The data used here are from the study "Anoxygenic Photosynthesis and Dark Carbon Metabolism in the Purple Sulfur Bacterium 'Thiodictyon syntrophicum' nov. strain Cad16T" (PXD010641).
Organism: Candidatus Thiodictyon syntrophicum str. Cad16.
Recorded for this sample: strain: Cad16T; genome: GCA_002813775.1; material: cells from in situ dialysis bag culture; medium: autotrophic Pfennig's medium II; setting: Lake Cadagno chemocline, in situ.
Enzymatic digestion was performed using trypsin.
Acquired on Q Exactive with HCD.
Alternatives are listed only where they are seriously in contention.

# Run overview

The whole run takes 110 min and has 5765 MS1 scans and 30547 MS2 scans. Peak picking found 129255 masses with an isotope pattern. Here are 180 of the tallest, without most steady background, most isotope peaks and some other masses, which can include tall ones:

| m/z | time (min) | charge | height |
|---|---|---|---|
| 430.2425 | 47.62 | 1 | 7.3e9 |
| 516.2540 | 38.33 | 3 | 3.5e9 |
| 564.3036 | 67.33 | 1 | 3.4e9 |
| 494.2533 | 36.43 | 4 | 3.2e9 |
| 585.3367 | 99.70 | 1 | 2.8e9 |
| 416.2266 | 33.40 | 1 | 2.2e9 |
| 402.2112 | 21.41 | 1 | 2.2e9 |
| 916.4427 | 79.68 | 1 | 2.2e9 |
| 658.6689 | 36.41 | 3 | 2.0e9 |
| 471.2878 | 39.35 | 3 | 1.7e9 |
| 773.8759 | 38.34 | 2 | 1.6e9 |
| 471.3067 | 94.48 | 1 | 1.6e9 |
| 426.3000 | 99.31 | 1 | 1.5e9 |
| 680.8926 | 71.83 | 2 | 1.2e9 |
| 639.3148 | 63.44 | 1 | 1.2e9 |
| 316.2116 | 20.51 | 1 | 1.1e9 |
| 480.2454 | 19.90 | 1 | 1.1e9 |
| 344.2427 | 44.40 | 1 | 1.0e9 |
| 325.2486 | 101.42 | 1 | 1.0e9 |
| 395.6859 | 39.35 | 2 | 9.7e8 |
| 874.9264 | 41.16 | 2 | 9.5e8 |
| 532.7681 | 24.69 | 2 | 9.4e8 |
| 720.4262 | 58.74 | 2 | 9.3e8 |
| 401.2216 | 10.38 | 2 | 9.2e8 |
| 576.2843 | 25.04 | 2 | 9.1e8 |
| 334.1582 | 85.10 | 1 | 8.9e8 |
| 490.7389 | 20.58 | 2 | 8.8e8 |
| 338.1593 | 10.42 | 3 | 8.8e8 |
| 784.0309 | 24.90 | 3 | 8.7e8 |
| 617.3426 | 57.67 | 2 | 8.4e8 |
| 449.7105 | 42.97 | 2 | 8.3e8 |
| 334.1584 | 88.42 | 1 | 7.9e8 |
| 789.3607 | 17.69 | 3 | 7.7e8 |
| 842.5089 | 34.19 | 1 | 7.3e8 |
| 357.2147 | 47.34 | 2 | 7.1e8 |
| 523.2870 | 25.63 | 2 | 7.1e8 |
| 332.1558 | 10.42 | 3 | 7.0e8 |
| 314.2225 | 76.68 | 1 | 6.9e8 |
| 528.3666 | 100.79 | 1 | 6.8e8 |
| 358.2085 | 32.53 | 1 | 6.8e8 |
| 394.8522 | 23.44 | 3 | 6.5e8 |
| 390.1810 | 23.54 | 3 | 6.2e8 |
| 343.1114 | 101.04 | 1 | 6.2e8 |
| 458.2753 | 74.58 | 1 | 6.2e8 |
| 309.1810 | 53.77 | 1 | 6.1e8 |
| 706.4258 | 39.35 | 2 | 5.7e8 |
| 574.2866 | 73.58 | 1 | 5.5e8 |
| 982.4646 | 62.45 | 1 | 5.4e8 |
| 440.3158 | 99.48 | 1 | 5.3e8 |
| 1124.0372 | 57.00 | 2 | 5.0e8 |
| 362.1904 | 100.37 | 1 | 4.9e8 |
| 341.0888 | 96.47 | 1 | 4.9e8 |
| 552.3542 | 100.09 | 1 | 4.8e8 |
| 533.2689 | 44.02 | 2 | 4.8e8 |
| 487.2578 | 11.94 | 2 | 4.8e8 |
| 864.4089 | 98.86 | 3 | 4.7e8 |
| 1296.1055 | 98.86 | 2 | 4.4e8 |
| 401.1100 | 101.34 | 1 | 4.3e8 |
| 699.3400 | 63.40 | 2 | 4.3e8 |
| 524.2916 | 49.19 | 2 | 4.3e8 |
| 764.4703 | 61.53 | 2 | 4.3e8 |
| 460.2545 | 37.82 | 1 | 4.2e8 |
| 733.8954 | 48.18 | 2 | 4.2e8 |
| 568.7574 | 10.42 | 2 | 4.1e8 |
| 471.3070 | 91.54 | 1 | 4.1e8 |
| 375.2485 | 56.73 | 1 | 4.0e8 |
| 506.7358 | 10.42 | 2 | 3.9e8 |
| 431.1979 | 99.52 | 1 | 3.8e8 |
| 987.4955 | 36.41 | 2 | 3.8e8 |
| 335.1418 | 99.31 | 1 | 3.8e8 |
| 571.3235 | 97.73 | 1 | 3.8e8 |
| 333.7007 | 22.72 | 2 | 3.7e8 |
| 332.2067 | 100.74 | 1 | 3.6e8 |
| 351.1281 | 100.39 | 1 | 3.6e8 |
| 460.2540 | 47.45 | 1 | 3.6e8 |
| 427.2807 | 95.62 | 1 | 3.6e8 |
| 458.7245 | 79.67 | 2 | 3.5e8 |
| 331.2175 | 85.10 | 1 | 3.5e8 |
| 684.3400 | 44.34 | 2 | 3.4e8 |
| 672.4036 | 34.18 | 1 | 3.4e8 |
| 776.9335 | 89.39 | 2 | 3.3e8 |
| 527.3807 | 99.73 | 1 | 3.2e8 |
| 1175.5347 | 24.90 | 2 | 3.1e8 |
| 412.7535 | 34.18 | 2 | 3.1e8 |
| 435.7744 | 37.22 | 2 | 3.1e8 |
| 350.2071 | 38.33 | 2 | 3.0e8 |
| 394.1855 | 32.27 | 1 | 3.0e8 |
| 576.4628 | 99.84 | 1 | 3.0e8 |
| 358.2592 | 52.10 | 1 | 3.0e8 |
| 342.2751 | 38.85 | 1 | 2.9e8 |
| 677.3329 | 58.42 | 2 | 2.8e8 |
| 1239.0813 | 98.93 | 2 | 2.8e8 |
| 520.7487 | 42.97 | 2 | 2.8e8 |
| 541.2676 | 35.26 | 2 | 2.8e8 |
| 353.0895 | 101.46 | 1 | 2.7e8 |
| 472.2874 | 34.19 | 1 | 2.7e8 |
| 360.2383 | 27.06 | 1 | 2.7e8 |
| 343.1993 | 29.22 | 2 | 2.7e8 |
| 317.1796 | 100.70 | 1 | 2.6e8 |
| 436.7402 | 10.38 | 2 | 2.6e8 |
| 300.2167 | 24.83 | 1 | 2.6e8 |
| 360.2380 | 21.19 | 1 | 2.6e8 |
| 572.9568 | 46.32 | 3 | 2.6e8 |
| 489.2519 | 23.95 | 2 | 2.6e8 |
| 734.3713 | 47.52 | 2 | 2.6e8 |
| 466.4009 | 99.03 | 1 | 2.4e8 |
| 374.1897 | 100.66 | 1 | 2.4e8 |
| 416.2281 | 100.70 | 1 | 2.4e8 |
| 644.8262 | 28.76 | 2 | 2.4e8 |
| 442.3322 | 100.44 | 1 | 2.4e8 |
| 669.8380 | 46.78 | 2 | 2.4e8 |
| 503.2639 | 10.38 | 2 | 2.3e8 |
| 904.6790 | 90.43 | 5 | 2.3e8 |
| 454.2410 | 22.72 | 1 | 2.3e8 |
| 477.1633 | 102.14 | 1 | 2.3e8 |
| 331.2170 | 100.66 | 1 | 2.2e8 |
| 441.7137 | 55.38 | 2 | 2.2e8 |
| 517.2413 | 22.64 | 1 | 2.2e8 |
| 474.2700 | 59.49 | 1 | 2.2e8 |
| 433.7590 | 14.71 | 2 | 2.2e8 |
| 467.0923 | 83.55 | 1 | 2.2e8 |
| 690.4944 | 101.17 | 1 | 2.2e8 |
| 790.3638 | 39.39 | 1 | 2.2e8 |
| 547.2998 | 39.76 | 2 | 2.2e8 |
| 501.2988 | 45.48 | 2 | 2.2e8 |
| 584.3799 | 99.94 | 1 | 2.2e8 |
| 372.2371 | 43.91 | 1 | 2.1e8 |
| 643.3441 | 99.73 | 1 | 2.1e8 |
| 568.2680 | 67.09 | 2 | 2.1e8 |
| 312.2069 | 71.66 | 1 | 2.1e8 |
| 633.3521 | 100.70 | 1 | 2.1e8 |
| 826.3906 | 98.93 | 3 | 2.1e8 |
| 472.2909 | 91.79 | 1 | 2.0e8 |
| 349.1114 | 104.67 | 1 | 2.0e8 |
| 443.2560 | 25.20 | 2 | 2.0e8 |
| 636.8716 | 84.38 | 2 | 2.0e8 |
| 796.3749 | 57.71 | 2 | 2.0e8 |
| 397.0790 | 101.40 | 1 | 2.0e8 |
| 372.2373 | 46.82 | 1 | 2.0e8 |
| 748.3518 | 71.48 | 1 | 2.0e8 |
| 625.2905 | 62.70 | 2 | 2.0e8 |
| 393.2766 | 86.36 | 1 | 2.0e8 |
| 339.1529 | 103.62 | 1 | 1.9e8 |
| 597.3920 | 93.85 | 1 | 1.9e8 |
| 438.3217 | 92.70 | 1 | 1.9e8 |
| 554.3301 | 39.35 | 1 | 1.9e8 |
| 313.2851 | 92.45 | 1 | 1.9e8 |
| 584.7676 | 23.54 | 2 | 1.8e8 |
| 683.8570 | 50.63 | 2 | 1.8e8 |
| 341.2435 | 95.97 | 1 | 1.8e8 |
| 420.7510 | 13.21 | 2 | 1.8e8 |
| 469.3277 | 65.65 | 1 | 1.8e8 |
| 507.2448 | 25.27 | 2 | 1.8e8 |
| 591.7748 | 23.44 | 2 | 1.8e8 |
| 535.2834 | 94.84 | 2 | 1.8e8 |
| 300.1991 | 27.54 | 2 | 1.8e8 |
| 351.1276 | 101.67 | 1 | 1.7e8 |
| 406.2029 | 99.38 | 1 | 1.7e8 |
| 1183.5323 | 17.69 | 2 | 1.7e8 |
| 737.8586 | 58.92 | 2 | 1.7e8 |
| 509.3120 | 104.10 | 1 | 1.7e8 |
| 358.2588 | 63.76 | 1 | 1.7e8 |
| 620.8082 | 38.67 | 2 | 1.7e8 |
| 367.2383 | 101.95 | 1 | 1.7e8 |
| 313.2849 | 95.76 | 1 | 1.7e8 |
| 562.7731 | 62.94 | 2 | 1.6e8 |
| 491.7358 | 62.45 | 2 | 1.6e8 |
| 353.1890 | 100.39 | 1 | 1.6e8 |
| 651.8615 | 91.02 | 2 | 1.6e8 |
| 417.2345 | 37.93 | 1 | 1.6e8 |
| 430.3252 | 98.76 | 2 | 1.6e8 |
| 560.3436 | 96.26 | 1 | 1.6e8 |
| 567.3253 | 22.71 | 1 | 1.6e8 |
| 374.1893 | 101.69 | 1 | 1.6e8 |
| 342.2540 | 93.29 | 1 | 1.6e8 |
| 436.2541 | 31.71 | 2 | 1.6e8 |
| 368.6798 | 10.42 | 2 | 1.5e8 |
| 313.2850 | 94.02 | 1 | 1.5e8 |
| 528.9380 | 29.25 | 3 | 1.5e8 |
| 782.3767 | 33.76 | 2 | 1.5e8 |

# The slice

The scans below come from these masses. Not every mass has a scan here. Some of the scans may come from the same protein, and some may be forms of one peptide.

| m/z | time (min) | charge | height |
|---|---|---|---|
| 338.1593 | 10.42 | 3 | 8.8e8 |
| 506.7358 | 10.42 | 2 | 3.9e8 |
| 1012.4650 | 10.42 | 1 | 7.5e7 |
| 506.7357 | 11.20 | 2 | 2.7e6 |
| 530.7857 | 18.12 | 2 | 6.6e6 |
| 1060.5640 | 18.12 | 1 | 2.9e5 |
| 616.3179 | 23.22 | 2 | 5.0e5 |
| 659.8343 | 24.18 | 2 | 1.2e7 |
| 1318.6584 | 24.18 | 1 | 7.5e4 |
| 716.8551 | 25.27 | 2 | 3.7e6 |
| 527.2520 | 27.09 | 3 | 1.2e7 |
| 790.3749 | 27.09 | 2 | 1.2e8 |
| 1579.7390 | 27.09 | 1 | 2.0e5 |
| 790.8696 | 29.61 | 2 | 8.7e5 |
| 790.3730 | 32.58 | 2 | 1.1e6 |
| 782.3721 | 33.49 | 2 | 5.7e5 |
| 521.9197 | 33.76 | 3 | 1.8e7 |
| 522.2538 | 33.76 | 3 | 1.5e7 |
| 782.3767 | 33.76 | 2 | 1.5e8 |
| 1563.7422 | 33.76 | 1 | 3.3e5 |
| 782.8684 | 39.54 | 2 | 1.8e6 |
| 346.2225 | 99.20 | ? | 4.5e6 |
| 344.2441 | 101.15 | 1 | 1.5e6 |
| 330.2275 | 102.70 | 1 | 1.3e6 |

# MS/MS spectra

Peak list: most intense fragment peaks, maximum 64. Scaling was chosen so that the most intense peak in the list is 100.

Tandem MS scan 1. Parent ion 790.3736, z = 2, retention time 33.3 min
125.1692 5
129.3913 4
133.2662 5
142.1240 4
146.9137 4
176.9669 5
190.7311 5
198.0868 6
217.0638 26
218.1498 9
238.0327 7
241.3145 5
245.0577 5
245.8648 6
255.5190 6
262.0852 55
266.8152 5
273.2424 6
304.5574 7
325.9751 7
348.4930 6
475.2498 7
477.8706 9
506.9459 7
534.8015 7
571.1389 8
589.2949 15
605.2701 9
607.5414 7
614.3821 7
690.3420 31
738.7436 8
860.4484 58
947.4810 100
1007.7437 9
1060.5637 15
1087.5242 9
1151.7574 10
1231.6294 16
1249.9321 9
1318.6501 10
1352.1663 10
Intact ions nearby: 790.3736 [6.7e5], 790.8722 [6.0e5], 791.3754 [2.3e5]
Possible peptides:
1. M[+15.9949]NSGNISGLTNEQAK - 99%
Labelled peaks:
198.0868: b2-64
218.1498: y2
245.0577: b2-17
262.0852: b2
475.2498: y4
589.2949: y5
690.3420: y6
860.4484: y8
947.4810: y9
1060.5637: y10
1231.6294: y12
1318.6501: y13

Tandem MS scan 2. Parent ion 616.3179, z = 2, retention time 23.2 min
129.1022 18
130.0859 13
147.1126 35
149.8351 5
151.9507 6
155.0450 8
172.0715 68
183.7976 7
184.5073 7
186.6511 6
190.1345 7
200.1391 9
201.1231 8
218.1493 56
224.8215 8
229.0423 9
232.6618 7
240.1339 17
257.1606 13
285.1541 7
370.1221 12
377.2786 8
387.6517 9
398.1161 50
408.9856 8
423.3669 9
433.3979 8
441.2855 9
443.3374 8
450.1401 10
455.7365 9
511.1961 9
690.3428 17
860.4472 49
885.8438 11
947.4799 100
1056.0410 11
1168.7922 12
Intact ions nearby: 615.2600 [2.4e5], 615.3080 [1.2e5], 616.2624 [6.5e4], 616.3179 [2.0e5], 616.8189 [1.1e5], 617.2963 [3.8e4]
Compared with scan 1, this peptide measures about 348.11 Da lighter. Recurring here: that scan's y2, y6, y8 and y9.
Possible peptides:
1. GNISGLTNEQAK - 99%
Labelled peaks:
129.1022: y1-18
130.0859: y1-17
147.1126: y1
155.0450: b2-17
172.0715: b2
200.1391: y2-18
201.1231: y2-17
218.1493: y2
257.1606: a3
285.1541: b3
690.3428: y6
860.4472: y8
947.4799: y9

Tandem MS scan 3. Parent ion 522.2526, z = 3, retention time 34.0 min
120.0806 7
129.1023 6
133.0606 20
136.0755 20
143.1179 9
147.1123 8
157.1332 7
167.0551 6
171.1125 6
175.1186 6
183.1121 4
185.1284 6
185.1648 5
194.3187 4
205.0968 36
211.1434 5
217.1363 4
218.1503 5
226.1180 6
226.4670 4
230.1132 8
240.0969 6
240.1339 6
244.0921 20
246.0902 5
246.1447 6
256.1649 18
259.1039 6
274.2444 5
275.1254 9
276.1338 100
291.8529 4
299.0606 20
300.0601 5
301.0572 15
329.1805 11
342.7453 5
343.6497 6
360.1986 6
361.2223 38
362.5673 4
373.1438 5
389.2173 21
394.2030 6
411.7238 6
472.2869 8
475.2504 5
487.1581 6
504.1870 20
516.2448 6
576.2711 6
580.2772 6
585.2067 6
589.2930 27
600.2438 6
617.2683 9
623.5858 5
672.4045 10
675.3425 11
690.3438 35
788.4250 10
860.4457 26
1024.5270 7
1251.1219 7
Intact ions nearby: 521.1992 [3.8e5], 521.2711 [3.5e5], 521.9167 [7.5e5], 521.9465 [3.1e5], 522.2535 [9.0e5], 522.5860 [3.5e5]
Possible peptides:
1. MNSGNISGLTNEQAK via the M+1 peak - 99%
Labelled peaks:
129.1023: y1-18
147.1123: y1
218.1503: y2
246.0902: b2
259.1039: int. NSG
329.1805: y3-17
373.1438: int. NSGN
475.2504: y4
487.1581: b5-17
504.1870: b5
516.2448: p-17(3+)
589.2930: y5
600.2438: b6-17
617.2683: b6
690.3438: y6
860.4457: y8

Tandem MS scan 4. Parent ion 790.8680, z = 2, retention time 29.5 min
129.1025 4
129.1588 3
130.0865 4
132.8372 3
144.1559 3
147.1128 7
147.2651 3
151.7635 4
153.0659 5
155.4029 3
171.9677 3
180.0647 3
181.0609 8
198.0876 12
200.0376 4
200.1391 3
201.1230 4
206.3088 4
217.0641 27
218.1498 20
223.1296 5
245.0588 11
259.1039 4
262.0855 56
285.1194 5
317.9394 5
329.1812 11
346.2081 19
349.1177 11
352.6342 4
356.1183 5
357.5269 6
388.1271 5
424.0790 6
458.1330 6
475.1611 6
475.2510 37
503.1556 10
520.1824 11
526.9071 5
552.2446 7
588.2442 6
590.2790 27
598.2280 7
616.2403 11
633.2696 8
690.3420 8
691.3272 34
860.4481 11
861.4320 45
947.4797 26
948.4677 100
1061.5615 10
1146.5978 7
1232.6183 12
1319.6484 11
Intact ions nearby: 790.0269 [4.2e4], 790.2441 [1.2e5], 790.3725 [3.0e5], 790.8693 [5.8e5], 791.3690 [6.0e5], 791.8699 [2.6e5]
Compared with scan 1, this peptide measures about 0.99 Da heavier. Shared peaks include that scan's b2, y2 and y4. Moved by the same mass: that scan's y5 to 590.2790, y6 to 691.3272, y8 to 861.4320, y9 to 948.4677, y12 to 1232.6183.
Possible peptides:
1. M[+15.9949]NSGNISGLTN[+0.9840]EQAK - 99%
Labelled peaks:
129.1025: y1-18
130.0865: y1-17
147.1128: y1
198.0876: b2-64
200.1391: y2-18
201.1230: y2-17
218.1498: y2
245.0588: b2-17
259.1039: int. NSG
262.0855: b2
285.1194: b3-64
329.1812: y3-17
346.2081: y3
349.1177: b3
388.1271: b4-18
475.2510: y4
503.1556: b5-17
520.1824: b5
590.2790: y5
616.2403: b6-17
633.2696: b6
691.3272: y6
861.4320: y8
948.4677: y9
1232.6183: y12
1319.6484: y13

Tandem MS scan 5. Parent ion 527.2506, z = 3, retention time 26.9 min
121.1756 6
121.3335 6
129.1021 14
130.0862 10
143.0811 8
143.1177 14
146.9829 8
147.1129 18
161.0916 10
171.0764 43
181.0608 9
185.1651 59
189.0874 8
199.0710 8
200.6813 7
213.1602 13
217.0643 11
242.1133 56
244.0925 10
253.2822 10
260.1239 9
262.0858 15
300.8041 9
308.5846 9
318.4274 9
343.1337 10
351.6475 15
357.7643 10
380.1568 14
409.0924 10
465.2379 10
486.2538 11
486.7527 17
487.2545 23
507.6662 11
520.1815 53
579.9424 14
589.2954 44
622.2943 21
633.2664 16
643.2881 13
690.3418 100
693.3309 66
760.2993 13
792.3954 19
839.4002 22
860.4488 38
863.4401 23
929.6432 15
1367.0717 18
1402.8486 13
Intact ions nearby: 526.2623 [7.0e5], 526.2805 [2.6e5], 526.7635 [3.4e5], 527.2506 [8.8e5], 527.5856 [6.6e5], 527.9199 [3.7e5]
The same neutral mass as scan 1, at another charge, but 6 min earlier. The peaks in common include that scan's b2, y5, y6 and y8.
Possible peptides:
1. M[+15.9949]NSGNISGLTNEQAK - 99%
Labelled peaks:
129.1021: y1-18
130.0862: y1-17
147.1129: y1
262.0858: b2
465.2379: y9-18(2+)
520.1815: b5
589.2954: y5
633.2664: b6
690.3418: y6
760.2993: b8-17
860.4488: y8

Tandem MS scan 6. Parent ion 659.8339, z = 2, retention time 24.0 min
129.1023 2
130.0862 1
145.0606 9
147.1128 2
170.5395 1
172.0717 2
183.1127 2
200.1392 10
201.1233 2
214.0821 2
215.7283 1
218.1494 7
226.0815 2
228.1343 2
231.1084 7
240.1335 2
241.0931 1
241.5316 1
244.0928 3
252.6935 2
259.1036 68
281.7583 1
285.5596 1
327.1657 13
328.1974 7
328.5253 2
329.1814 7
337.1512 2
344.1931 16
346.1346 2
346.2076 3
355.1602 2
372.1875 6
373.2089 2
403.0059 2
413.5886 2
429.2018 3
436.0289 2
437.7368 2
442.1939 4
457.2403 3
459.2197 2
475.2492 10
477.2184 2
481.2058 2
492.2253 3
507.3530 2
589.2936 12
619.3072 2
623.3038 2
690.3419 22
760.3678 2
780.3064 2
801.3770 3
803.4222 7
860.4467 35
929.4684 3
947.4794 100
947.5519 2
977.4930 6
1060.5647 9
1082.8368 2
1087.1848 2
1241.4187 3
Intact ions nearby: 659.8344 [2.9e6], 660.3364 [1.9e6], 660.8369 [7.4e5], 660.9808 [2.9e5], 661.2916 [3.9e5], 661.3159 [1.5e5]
Against scan 2, the neutral mass is about 87.03 Da heavier. Shared peaks include scan 2's y1, y2, y6, y8 and y9. Shifted by that mass: scan 2's b2 to 259.1036 (b3 here), b3 to 372.1875 (b4 here).
Possible peptides:
1. SGNISGLTNEQAK - 99%
Labelled peaks:
129.1023: y1-18
130.0862: y1-17
145.0606: b2
147.1128: y1
172.0717: int. GN
200.1392: y2-18
201.1233: y2-17
218.1494: y2
226.0815: int. NE-18
228.1343: int. NI
231.1084: a3
241.0931: b3-18
244.0928: int. NE
259.1036: b3
328.1974: y3-18
329.1814: y3-17
344.1931: a4
346.2076: y3
355.1602: b4-17
372.1875: b4
442.1939: b5-17
457.2403: y4-18
459.2197: b5
475.2492: y4
589.2936: y5
690.3419: y6
803.4222: y7
860.4467: y8
929.4684: y9-18
947.4794: y9
1060.5647: y10

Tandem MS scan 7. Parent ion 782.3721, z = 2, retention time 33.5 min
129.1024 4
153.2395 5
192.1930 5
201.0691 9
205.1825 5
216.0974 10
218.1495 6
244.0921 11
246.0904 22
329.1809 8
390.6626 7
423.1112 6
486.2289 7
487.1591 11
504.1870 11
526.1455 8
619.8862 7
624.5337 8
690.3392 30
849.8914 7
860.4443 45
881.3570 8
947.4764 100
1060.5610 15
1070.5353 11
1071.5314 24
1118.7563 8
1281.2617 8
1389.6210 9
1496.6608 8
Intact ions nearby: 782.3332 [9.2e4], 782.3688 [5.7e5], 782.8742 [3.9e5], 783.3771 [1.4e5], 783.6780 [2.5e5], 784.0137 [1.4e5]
Against scan 5, the neutral mass is about 16.00 Da lighter. Recurring here: that scan's y6 and y8. Shifted by that mass: that scan's b2 to 246.0904, b5 to 504.1870.
Possible peptides:
1. MNSGNISGLTNEQAK - 90%
Labelled peaks:
129.1024: y1-18
216.0974: int. TN
218.1495: y2
244.0921: int. NE
246.0904: b2
329.1809: y3-17
487.1591: b5-17
504.1870: b5
690.3392: y6
860.4443: y8
947.4764: y9
1060.5610: y10

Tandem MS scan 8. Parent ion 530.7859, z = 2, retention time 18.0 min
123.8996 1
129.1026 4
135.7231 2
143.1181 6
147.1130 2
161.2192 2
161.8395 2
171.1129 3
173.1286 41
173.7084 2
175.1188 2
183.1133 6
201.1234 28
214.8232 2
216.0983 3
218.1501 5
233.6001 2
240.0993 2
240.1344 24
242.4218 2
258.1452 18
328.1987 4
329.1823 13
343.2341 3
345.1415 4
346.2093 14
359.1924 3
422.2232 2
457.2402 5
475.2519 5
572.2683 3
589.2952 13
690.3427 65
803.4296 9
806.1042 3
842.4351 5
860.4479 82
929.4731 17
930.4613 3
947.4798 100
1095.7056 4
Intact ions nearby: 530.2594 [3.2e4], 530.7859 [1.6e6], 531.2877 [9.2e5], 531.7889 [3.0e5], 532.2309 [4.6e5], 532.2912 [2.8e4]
Compared with scan 2, the neutral mass is about 171.06 Da lighter. The peaks in common include that scan's y1, y2, y6, y8 and y9.
Possible peptides:
1. ISGLTNEQAK - 99%
Labelled peaks:
129.1026: y1-18
143.1181: int. GL-28
147.1130: y1
171.1129: int. GL
173.1286: a2
183.1133: b2-18
201.1234: b2
216.0983: int. TN
218.1501: y2
240.1344: b3-18
258.1452: b3
328.1987: y3-18
329.1823: y3-17
345.1415: int. TNE
346.2093: y3
359.1924: int. SGLT
457.2402: y4-18
475.2519: y4
572.2683: y5-17
589.2952: y5
690.3427: y6
803.4296: y7
842.4351: y8-18
860.4479: y8
929.4731: y9-18
930.4613: y9-17
947.4798: y9

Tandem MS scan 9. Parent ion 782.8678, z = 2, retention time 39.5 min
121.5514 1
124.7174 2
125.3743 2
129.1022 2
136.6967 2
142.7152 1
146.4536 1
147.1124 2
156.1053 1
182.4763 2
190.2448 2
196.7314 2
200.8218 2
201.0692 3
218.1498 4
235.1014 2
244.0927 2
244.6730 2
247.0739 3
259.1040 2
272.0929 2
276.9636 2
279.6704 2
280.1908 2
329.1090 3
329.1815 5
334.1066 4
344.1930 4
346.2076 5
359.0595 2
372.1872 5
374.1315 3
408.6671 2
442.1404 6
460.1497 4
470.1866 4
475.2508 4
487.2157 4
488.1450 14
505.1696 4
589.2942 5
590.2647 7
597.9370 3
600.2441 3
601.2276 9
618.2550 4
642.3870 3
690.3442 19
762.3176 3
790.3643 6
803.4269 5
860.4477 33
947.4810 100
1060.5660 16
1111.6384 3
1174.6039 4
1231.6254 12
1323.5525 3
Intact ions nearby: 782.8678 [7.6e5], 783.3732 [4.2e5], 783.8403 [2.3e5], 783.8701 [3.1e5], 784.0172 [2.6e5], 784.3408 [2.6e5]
Compared with scan 7, the neutral mass is about 0.99 Da heavier. Recurring here: that scan's y2, y6, y8, y9 and y10. Moved by the same mass: scan 7's b2 to 247.0739, b5 to 505.1696.
Possible peptides:
1. MN[+0.9840]SGNISGLTNEQAK - 98%
Labelled peaks:
129.1022: y1-18
147.1124: y1
218.1498: y2
244.0927: int. NE
247.0739: b2
259.1040: int. SGN
329.1815: y3-17
334.1066: b3
346.2076: y3
372.1872: int. SGNI
374.1315: int. N[+0.9840]SGN
475.2508: y4
488.1450: b5-17
505.1696: b5
589.2942: y5
600.2441: b6-18
601.2276: b6-17
618.2550: b6
690.3442: y6
762.3176: b8
803.4269: y7
860.4477: y8
947.4810: y9
1060.5660: y10
1174.6039: y11
1231.6254: y12

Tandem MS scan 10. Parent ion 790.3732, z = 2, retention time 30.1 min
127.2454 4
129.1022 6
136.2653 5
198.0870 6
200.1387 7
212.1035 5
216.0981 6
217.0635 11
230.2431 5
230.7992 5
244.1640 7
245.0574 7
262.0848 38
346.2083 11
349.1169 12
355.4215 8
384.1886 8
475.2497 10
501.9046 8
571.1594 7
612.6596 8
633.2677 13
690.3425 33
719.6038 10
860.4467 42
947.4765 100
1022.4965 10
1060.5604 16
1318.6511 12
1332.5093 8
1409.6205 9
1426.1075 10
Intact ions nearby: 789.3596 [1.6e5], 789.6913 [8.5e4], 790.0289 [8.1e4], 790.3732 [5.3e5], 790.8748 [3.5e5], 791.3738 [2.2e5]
The same precursor as scan 1, but 3 min earlier. Recurring here: scan 1's b2, y4, y6, y8, y9, y10 and y13.
Possible peptides:
1. M[+15.9949]NSGNISGLTNEQAK - 99%
Labelled peaks:
129.1022: y1-18
198.0870: b2-64
200.1387: y2-18
216.0981: int. TN
245.0574: b2-17
262.0848: b2
346.2083: y3
349.1169: b3
475.2497: y4
633.2677: b6
690.3425: y6
860.4467: y8
947.4765: y9
1060.5604: y10
1318.6511: y13

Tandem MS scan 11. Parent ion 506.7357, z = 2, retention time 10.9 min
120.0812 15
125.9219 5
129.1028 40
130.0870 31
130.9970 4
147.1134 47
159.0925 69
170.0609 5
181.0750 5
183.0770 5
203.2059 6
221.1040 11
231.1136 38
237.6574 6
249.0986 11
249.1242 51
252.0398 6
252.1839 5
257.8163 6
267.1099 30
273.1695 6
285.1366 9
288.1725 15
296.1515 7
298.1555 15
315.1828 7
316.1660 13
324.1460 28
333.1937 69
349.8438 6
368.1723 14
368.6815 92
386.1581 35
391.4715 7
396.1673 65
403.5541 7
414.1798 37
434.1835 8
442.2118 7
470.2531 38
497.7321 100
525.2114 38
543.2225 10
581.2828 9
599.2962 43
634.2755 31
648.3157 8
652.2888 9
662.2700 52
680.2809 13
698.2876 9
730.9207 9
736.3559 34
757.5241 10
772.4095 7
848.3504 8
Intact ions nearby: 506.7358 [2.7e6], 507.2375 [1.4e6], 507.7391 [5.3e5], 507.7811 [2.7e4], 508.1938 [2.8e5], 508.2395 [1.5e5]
Possible peptides:
1. EFHEHWK - 99%
Labelled peaks:
120.0812: immonium F
129.1028: y1-18
130.0870: y1-17
147.1134: y1
159.0925: immonium W
249.0986: int. HE-18
249.1242: a2
267.1099: int. HE
285.1366: int. FH
296.1515: int. HW-28
315.1828: y2-18
316.1660: y2-17
324.1460: int. HW
333.1937: y2
368.6815: y5(2+)
396.1673: b3-18
414.1798: b3
442.2118: y6(2+)
470.2531: y3
497.7321: p-18(2+)
525.2114: b4-18
543.2225: b4
581.2828: y4-18
599.2962: y4
652.2888: a5
662.2700: b5-18
680.2809: b5
736.3559: y5
848.3504: b6-18

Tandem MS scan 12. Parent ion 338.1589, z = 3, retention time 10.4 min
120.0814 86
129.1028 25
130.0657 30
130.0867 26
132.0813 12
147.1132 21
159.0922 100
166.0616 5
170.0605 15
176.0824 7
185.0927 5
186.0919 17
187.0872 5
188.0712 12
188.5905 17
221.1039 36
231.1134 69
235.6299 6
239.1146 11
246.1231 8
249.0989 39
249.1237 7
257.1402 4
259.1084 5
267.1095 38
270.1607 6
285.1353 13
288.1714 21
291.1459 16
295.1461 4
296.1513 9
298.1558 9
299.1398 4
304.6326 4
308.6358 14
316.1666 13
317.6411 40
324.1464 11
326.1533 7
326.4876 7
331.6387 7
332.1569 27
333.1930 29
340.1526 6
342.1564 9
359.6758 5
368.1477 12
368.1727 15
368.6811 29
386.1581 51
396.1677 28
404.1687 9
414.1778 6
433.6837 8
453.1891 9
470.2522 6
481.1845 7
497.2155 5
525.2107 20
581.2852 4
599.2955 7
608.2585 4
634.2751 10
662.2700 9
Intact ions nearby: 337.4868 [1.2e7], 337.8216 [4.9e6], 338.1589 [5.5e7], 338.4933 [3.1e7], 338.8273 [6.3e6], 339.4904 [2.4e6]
The same neutral mass as scan 11, in a different charge state. Recurring here: scan 11's b3, y1, y2, y3, y4 and y5(2+).
Possible peptides:
1. EFHEHWK - 99%
Labelled peaks:
120.0814: immonium F
129.1028: y1-18
130.0867: y1-17
147.1132: y1
159.0922: immonium W
235.6299: y3(2+)
239.1146: int. HE-28
246.1231: y5(3+)
249.0989: int. HE-18
249.1237: a2
257.1402: int. FH-28
259.1084: b2-18
267.1095: int. HE
285.1353: int. FH
291.1459: y4-18(2+)
295.1461: y6(3+)
296.1513: int. HW-28
316.1666: y2-17
324.1464: int. HW
331.6387: b5-18(2+)
332.1569: p-18(3+)
333.1930: y2
359.6758: y5-18(2+)
368.6811: y5(2+)
386.1581: int. HEH-18
396.1677: b3-18
404.1687: int. HEH
414.1778: b3
433.6837: b6(2+)
453.1891: int. EHW
470.2522: y3
525.2107: b4-18
581.2852: y4-18
599.2955: y4
662.2700: b5-18

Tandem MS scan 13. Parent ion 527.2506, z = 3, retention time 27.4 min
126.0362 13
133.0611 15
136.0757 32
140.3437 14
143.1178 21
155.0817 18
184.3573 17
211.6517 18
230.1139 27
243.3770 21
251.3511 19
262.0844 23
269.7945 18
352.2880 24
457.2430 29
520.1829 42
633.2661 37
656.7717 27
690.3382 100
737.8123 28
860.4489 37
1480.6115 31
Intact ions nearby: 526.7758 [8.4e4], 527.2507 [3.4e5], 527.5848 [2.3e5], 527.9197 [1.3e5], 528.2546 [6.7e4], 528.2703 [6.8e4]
The same precursor as scan 5. Shared peaks include that scan's b2, b5, b6, y6 and y8.
Possible peptides:
1. M[+15.9949]NSGNISGLTNEQAK - 90%
Labelled peaks:
262.0844: b2
457.2430: y4-18
520.1829: b5
633.2661: b6
690.3382: y6
860.4489: y8

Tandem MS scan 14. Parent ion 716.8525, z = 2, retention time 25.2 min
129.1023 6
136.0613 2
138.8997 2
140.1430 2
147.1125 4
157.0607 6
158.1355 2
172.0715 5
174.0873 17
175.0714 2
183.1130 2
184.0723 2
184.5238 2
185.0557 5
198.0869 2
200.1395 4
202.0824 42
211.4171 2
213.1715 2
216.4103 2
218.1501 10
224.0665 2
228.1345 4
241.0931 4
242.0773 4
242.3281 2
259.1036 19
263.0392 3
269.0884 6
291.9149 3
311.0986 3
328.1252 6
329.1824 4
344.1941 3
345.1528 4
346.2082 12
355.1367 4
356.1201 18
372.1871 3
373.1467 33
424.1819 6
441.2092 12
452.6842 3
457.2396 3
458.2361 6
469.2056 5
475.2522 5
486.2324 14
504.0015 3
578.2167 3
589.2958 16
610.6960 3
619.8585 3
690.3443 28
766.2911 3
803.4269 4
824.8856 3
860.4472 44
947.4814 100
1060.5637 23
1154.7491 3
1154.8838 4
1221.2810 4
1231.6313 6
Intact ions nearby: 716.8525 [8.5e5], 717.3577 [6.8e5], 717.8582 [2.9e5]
Relative to scan 6, this peptide measures about 114.04 Da heavier. The peaks in common include scan 6's y3, y4, y5, y6, y7, y8, y9 and y10. Shifted by that mass: that scan's b2 to 259.1036 (b3 here), b3 to 373.1467 (b4 here), b4 to 486.2324 (b5 here).
Possible peptides:
1. NSGNISGLTNEQAK - 99%
Labelled peaks:
129.1023: y1-18
147.1125: y1
172.0715: int. GN
174.0873: a2
184.0723: b2-18
185.0557: b2-17
200.1395: y2-18
202.0824: b2
218.1501: y2
228.1345: int. NI
241.0931: b3-18
242.0773: b3-17
259.1036: b3
329.1824: y3-17
345.1528: a4
346.2082: y3
355.1367: b4-18
356.1201: b4-17
372.1871: int. SGNI
373.1467: b4
457.2396: y4-18
458.2361: a5
469.2056: b5-17
475.2522: y4
486.2324: b5
589.2958: y5
690.3443: y6
803.4269: y7
860.4472: y8
947.4814: y9
1060.5637: y10
1231.6313: y12

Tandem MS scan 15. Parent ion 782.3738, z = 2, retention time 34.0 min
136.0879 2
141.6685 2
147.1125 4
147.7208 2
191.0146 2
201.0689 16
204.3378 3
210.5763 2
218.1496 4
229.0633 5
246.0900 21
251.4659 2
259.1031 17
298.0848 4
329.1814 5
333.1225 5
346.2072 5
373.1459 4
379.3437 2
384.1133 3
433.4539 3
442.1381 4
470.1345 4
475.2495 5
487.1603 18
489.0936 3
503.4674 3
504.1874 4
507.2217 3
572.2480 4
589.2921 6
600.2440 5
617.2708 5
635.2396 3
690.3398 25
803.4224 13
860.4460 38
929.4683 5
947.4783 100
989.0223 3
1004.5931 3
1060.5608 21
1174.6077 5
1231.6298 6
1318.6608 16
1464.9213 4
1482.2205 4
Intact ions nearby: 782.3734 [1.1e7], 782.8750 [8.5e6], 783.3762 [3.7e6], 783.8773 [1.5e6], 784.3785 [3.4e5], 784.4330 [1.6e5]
Same precursor as scan 7. Shared peaks include scan 7's b2, b5, y2, y6, y8, y9 and y10.
Possible peptides:
1. MNSGNISGLTNEQAK - 99%
Labelled peaks:
147.1125: y1
218.1496: y2
229.0633: b2-17
246.0900: b2
259.1031: int. NSG
329.1814: y3-17
333.1225: b3
346.2072: y3
373.1459: int. NSGN
475.2495: y4
487.1603: b5-17
504.1874: b5
589.2921: y5
600.2440: b6-17
617.2708: b6
690.3398: y6
803.4224: y7
860.4460: y8
929.4683: y9-18
947.4783: y9
1060.5608: y10
1174.6077: y11
1231.6298: y12
1318.6608: y13

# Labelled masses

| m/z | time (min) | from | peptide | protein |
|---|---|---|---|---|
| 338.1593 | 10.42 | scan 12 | EFHEHWK | Light-harvesting protein (A0A2K8UIG6) |
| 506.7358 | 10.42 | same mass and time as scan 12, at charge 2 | EFHEHWK | Light-harvesting protein (A0A2K8UIG6) |
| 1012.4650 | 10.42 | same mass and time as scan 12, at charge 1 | EFHEHWK | Light-harvesting protein (A0A2K8UIG6) |
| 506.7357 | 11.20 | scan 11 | EFHEHWK | Light-harvesting protein (A0A2K8UIG6) |
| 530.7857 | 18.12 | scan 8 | ISGLTNEQAK | Light-harvesting protein (A0A2K8UIG6) |
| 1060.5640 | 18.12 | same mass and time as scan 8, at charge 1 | ISGLTNEQAK | Light-harvesting protein (A0A2K8UIG6) |
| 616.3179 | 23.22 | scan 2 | GNISGLTNEQAK | Light-harvesting protein (A0A2K8UIG6) |
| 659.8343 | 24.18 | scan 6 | SGNISGLTNEQAK | Light-harvesting protein (A0A2K8UIG6) |
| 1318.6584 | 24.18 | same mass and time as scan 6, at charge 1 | SGNISGLTNEQAK | Light-harvesting protein (A0A2K8UIG6) |
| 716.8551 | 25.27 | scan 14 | NSGNISGLTNEQAK | Light-harvesting protein (A0A2K8UIG6) |
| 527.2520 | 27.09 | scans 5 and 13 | M[+15.9949]NSGNISGLTNEQAK | Light-harvesting protein (A0A2K8UIG6) |
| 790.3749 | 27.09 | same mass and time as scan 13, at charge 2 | M[+15.9949]NSGNISGLTNEQAK | Light-harvesting protein (A0A2K8UIG6) |
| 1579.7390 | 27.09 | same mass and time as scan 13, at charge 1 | M[+15.9949]NSGNISGLTNEQAK | Light-harvesting protein (A0A2K8UIG6) |
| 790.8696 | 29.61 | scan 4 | M[+15.9949]NSGNISGLTN[+0.9840]EQAK | Light-harvesting protein (A0A2K8UIG6) |
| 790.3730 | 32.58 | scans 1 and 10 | M[+15.9949]NSGNISGLTNEQAK | Light-harvesting protein (A0A2K8UIG6) |
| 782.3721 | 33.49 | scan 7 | MNSGNISGLTNEQAK | Light-harvesting protein (A0A2K8UIG6) |
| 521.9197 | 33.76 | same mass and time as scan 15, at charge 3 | MNSGNISGLTNEQAK | Light-harvesting protein (A0A2K8UIG6) |
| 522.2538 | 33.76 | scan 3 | MNSGNISGLTNEQAK via the M+1 peak | Light-harvesting protein (A0A2K8UIG6) |
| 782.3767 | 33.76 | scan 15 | MNSGNISGLTNEQAK | Light-harvesting protein (A0A2K8UIG6) |
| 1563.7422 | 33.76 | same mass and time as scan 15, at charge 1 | MNSGNISGLTNEQAK | Light-harvesting protein (A0A2K8UIG6) |
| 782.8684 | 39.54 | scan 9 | MN[+0.9840]SGNISGLTNEQAK | Light-harvesting protein (A0A2K8UIG6) |
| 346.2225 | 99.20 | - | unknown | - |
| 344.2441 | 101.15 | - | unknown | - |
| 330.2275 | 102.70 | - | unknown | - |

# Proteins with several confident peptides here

- Scans 1, 2, 3, 4, 5, 6, 7, 8, 9, 10, 11, 12, 13, 14 and 15: 6 peptides of Light-harvesting protein (THSYN_31000, A0A2K8UIG6, Candidatus Thiodictyon). These scans cover residues 1-22 of its 46 residues.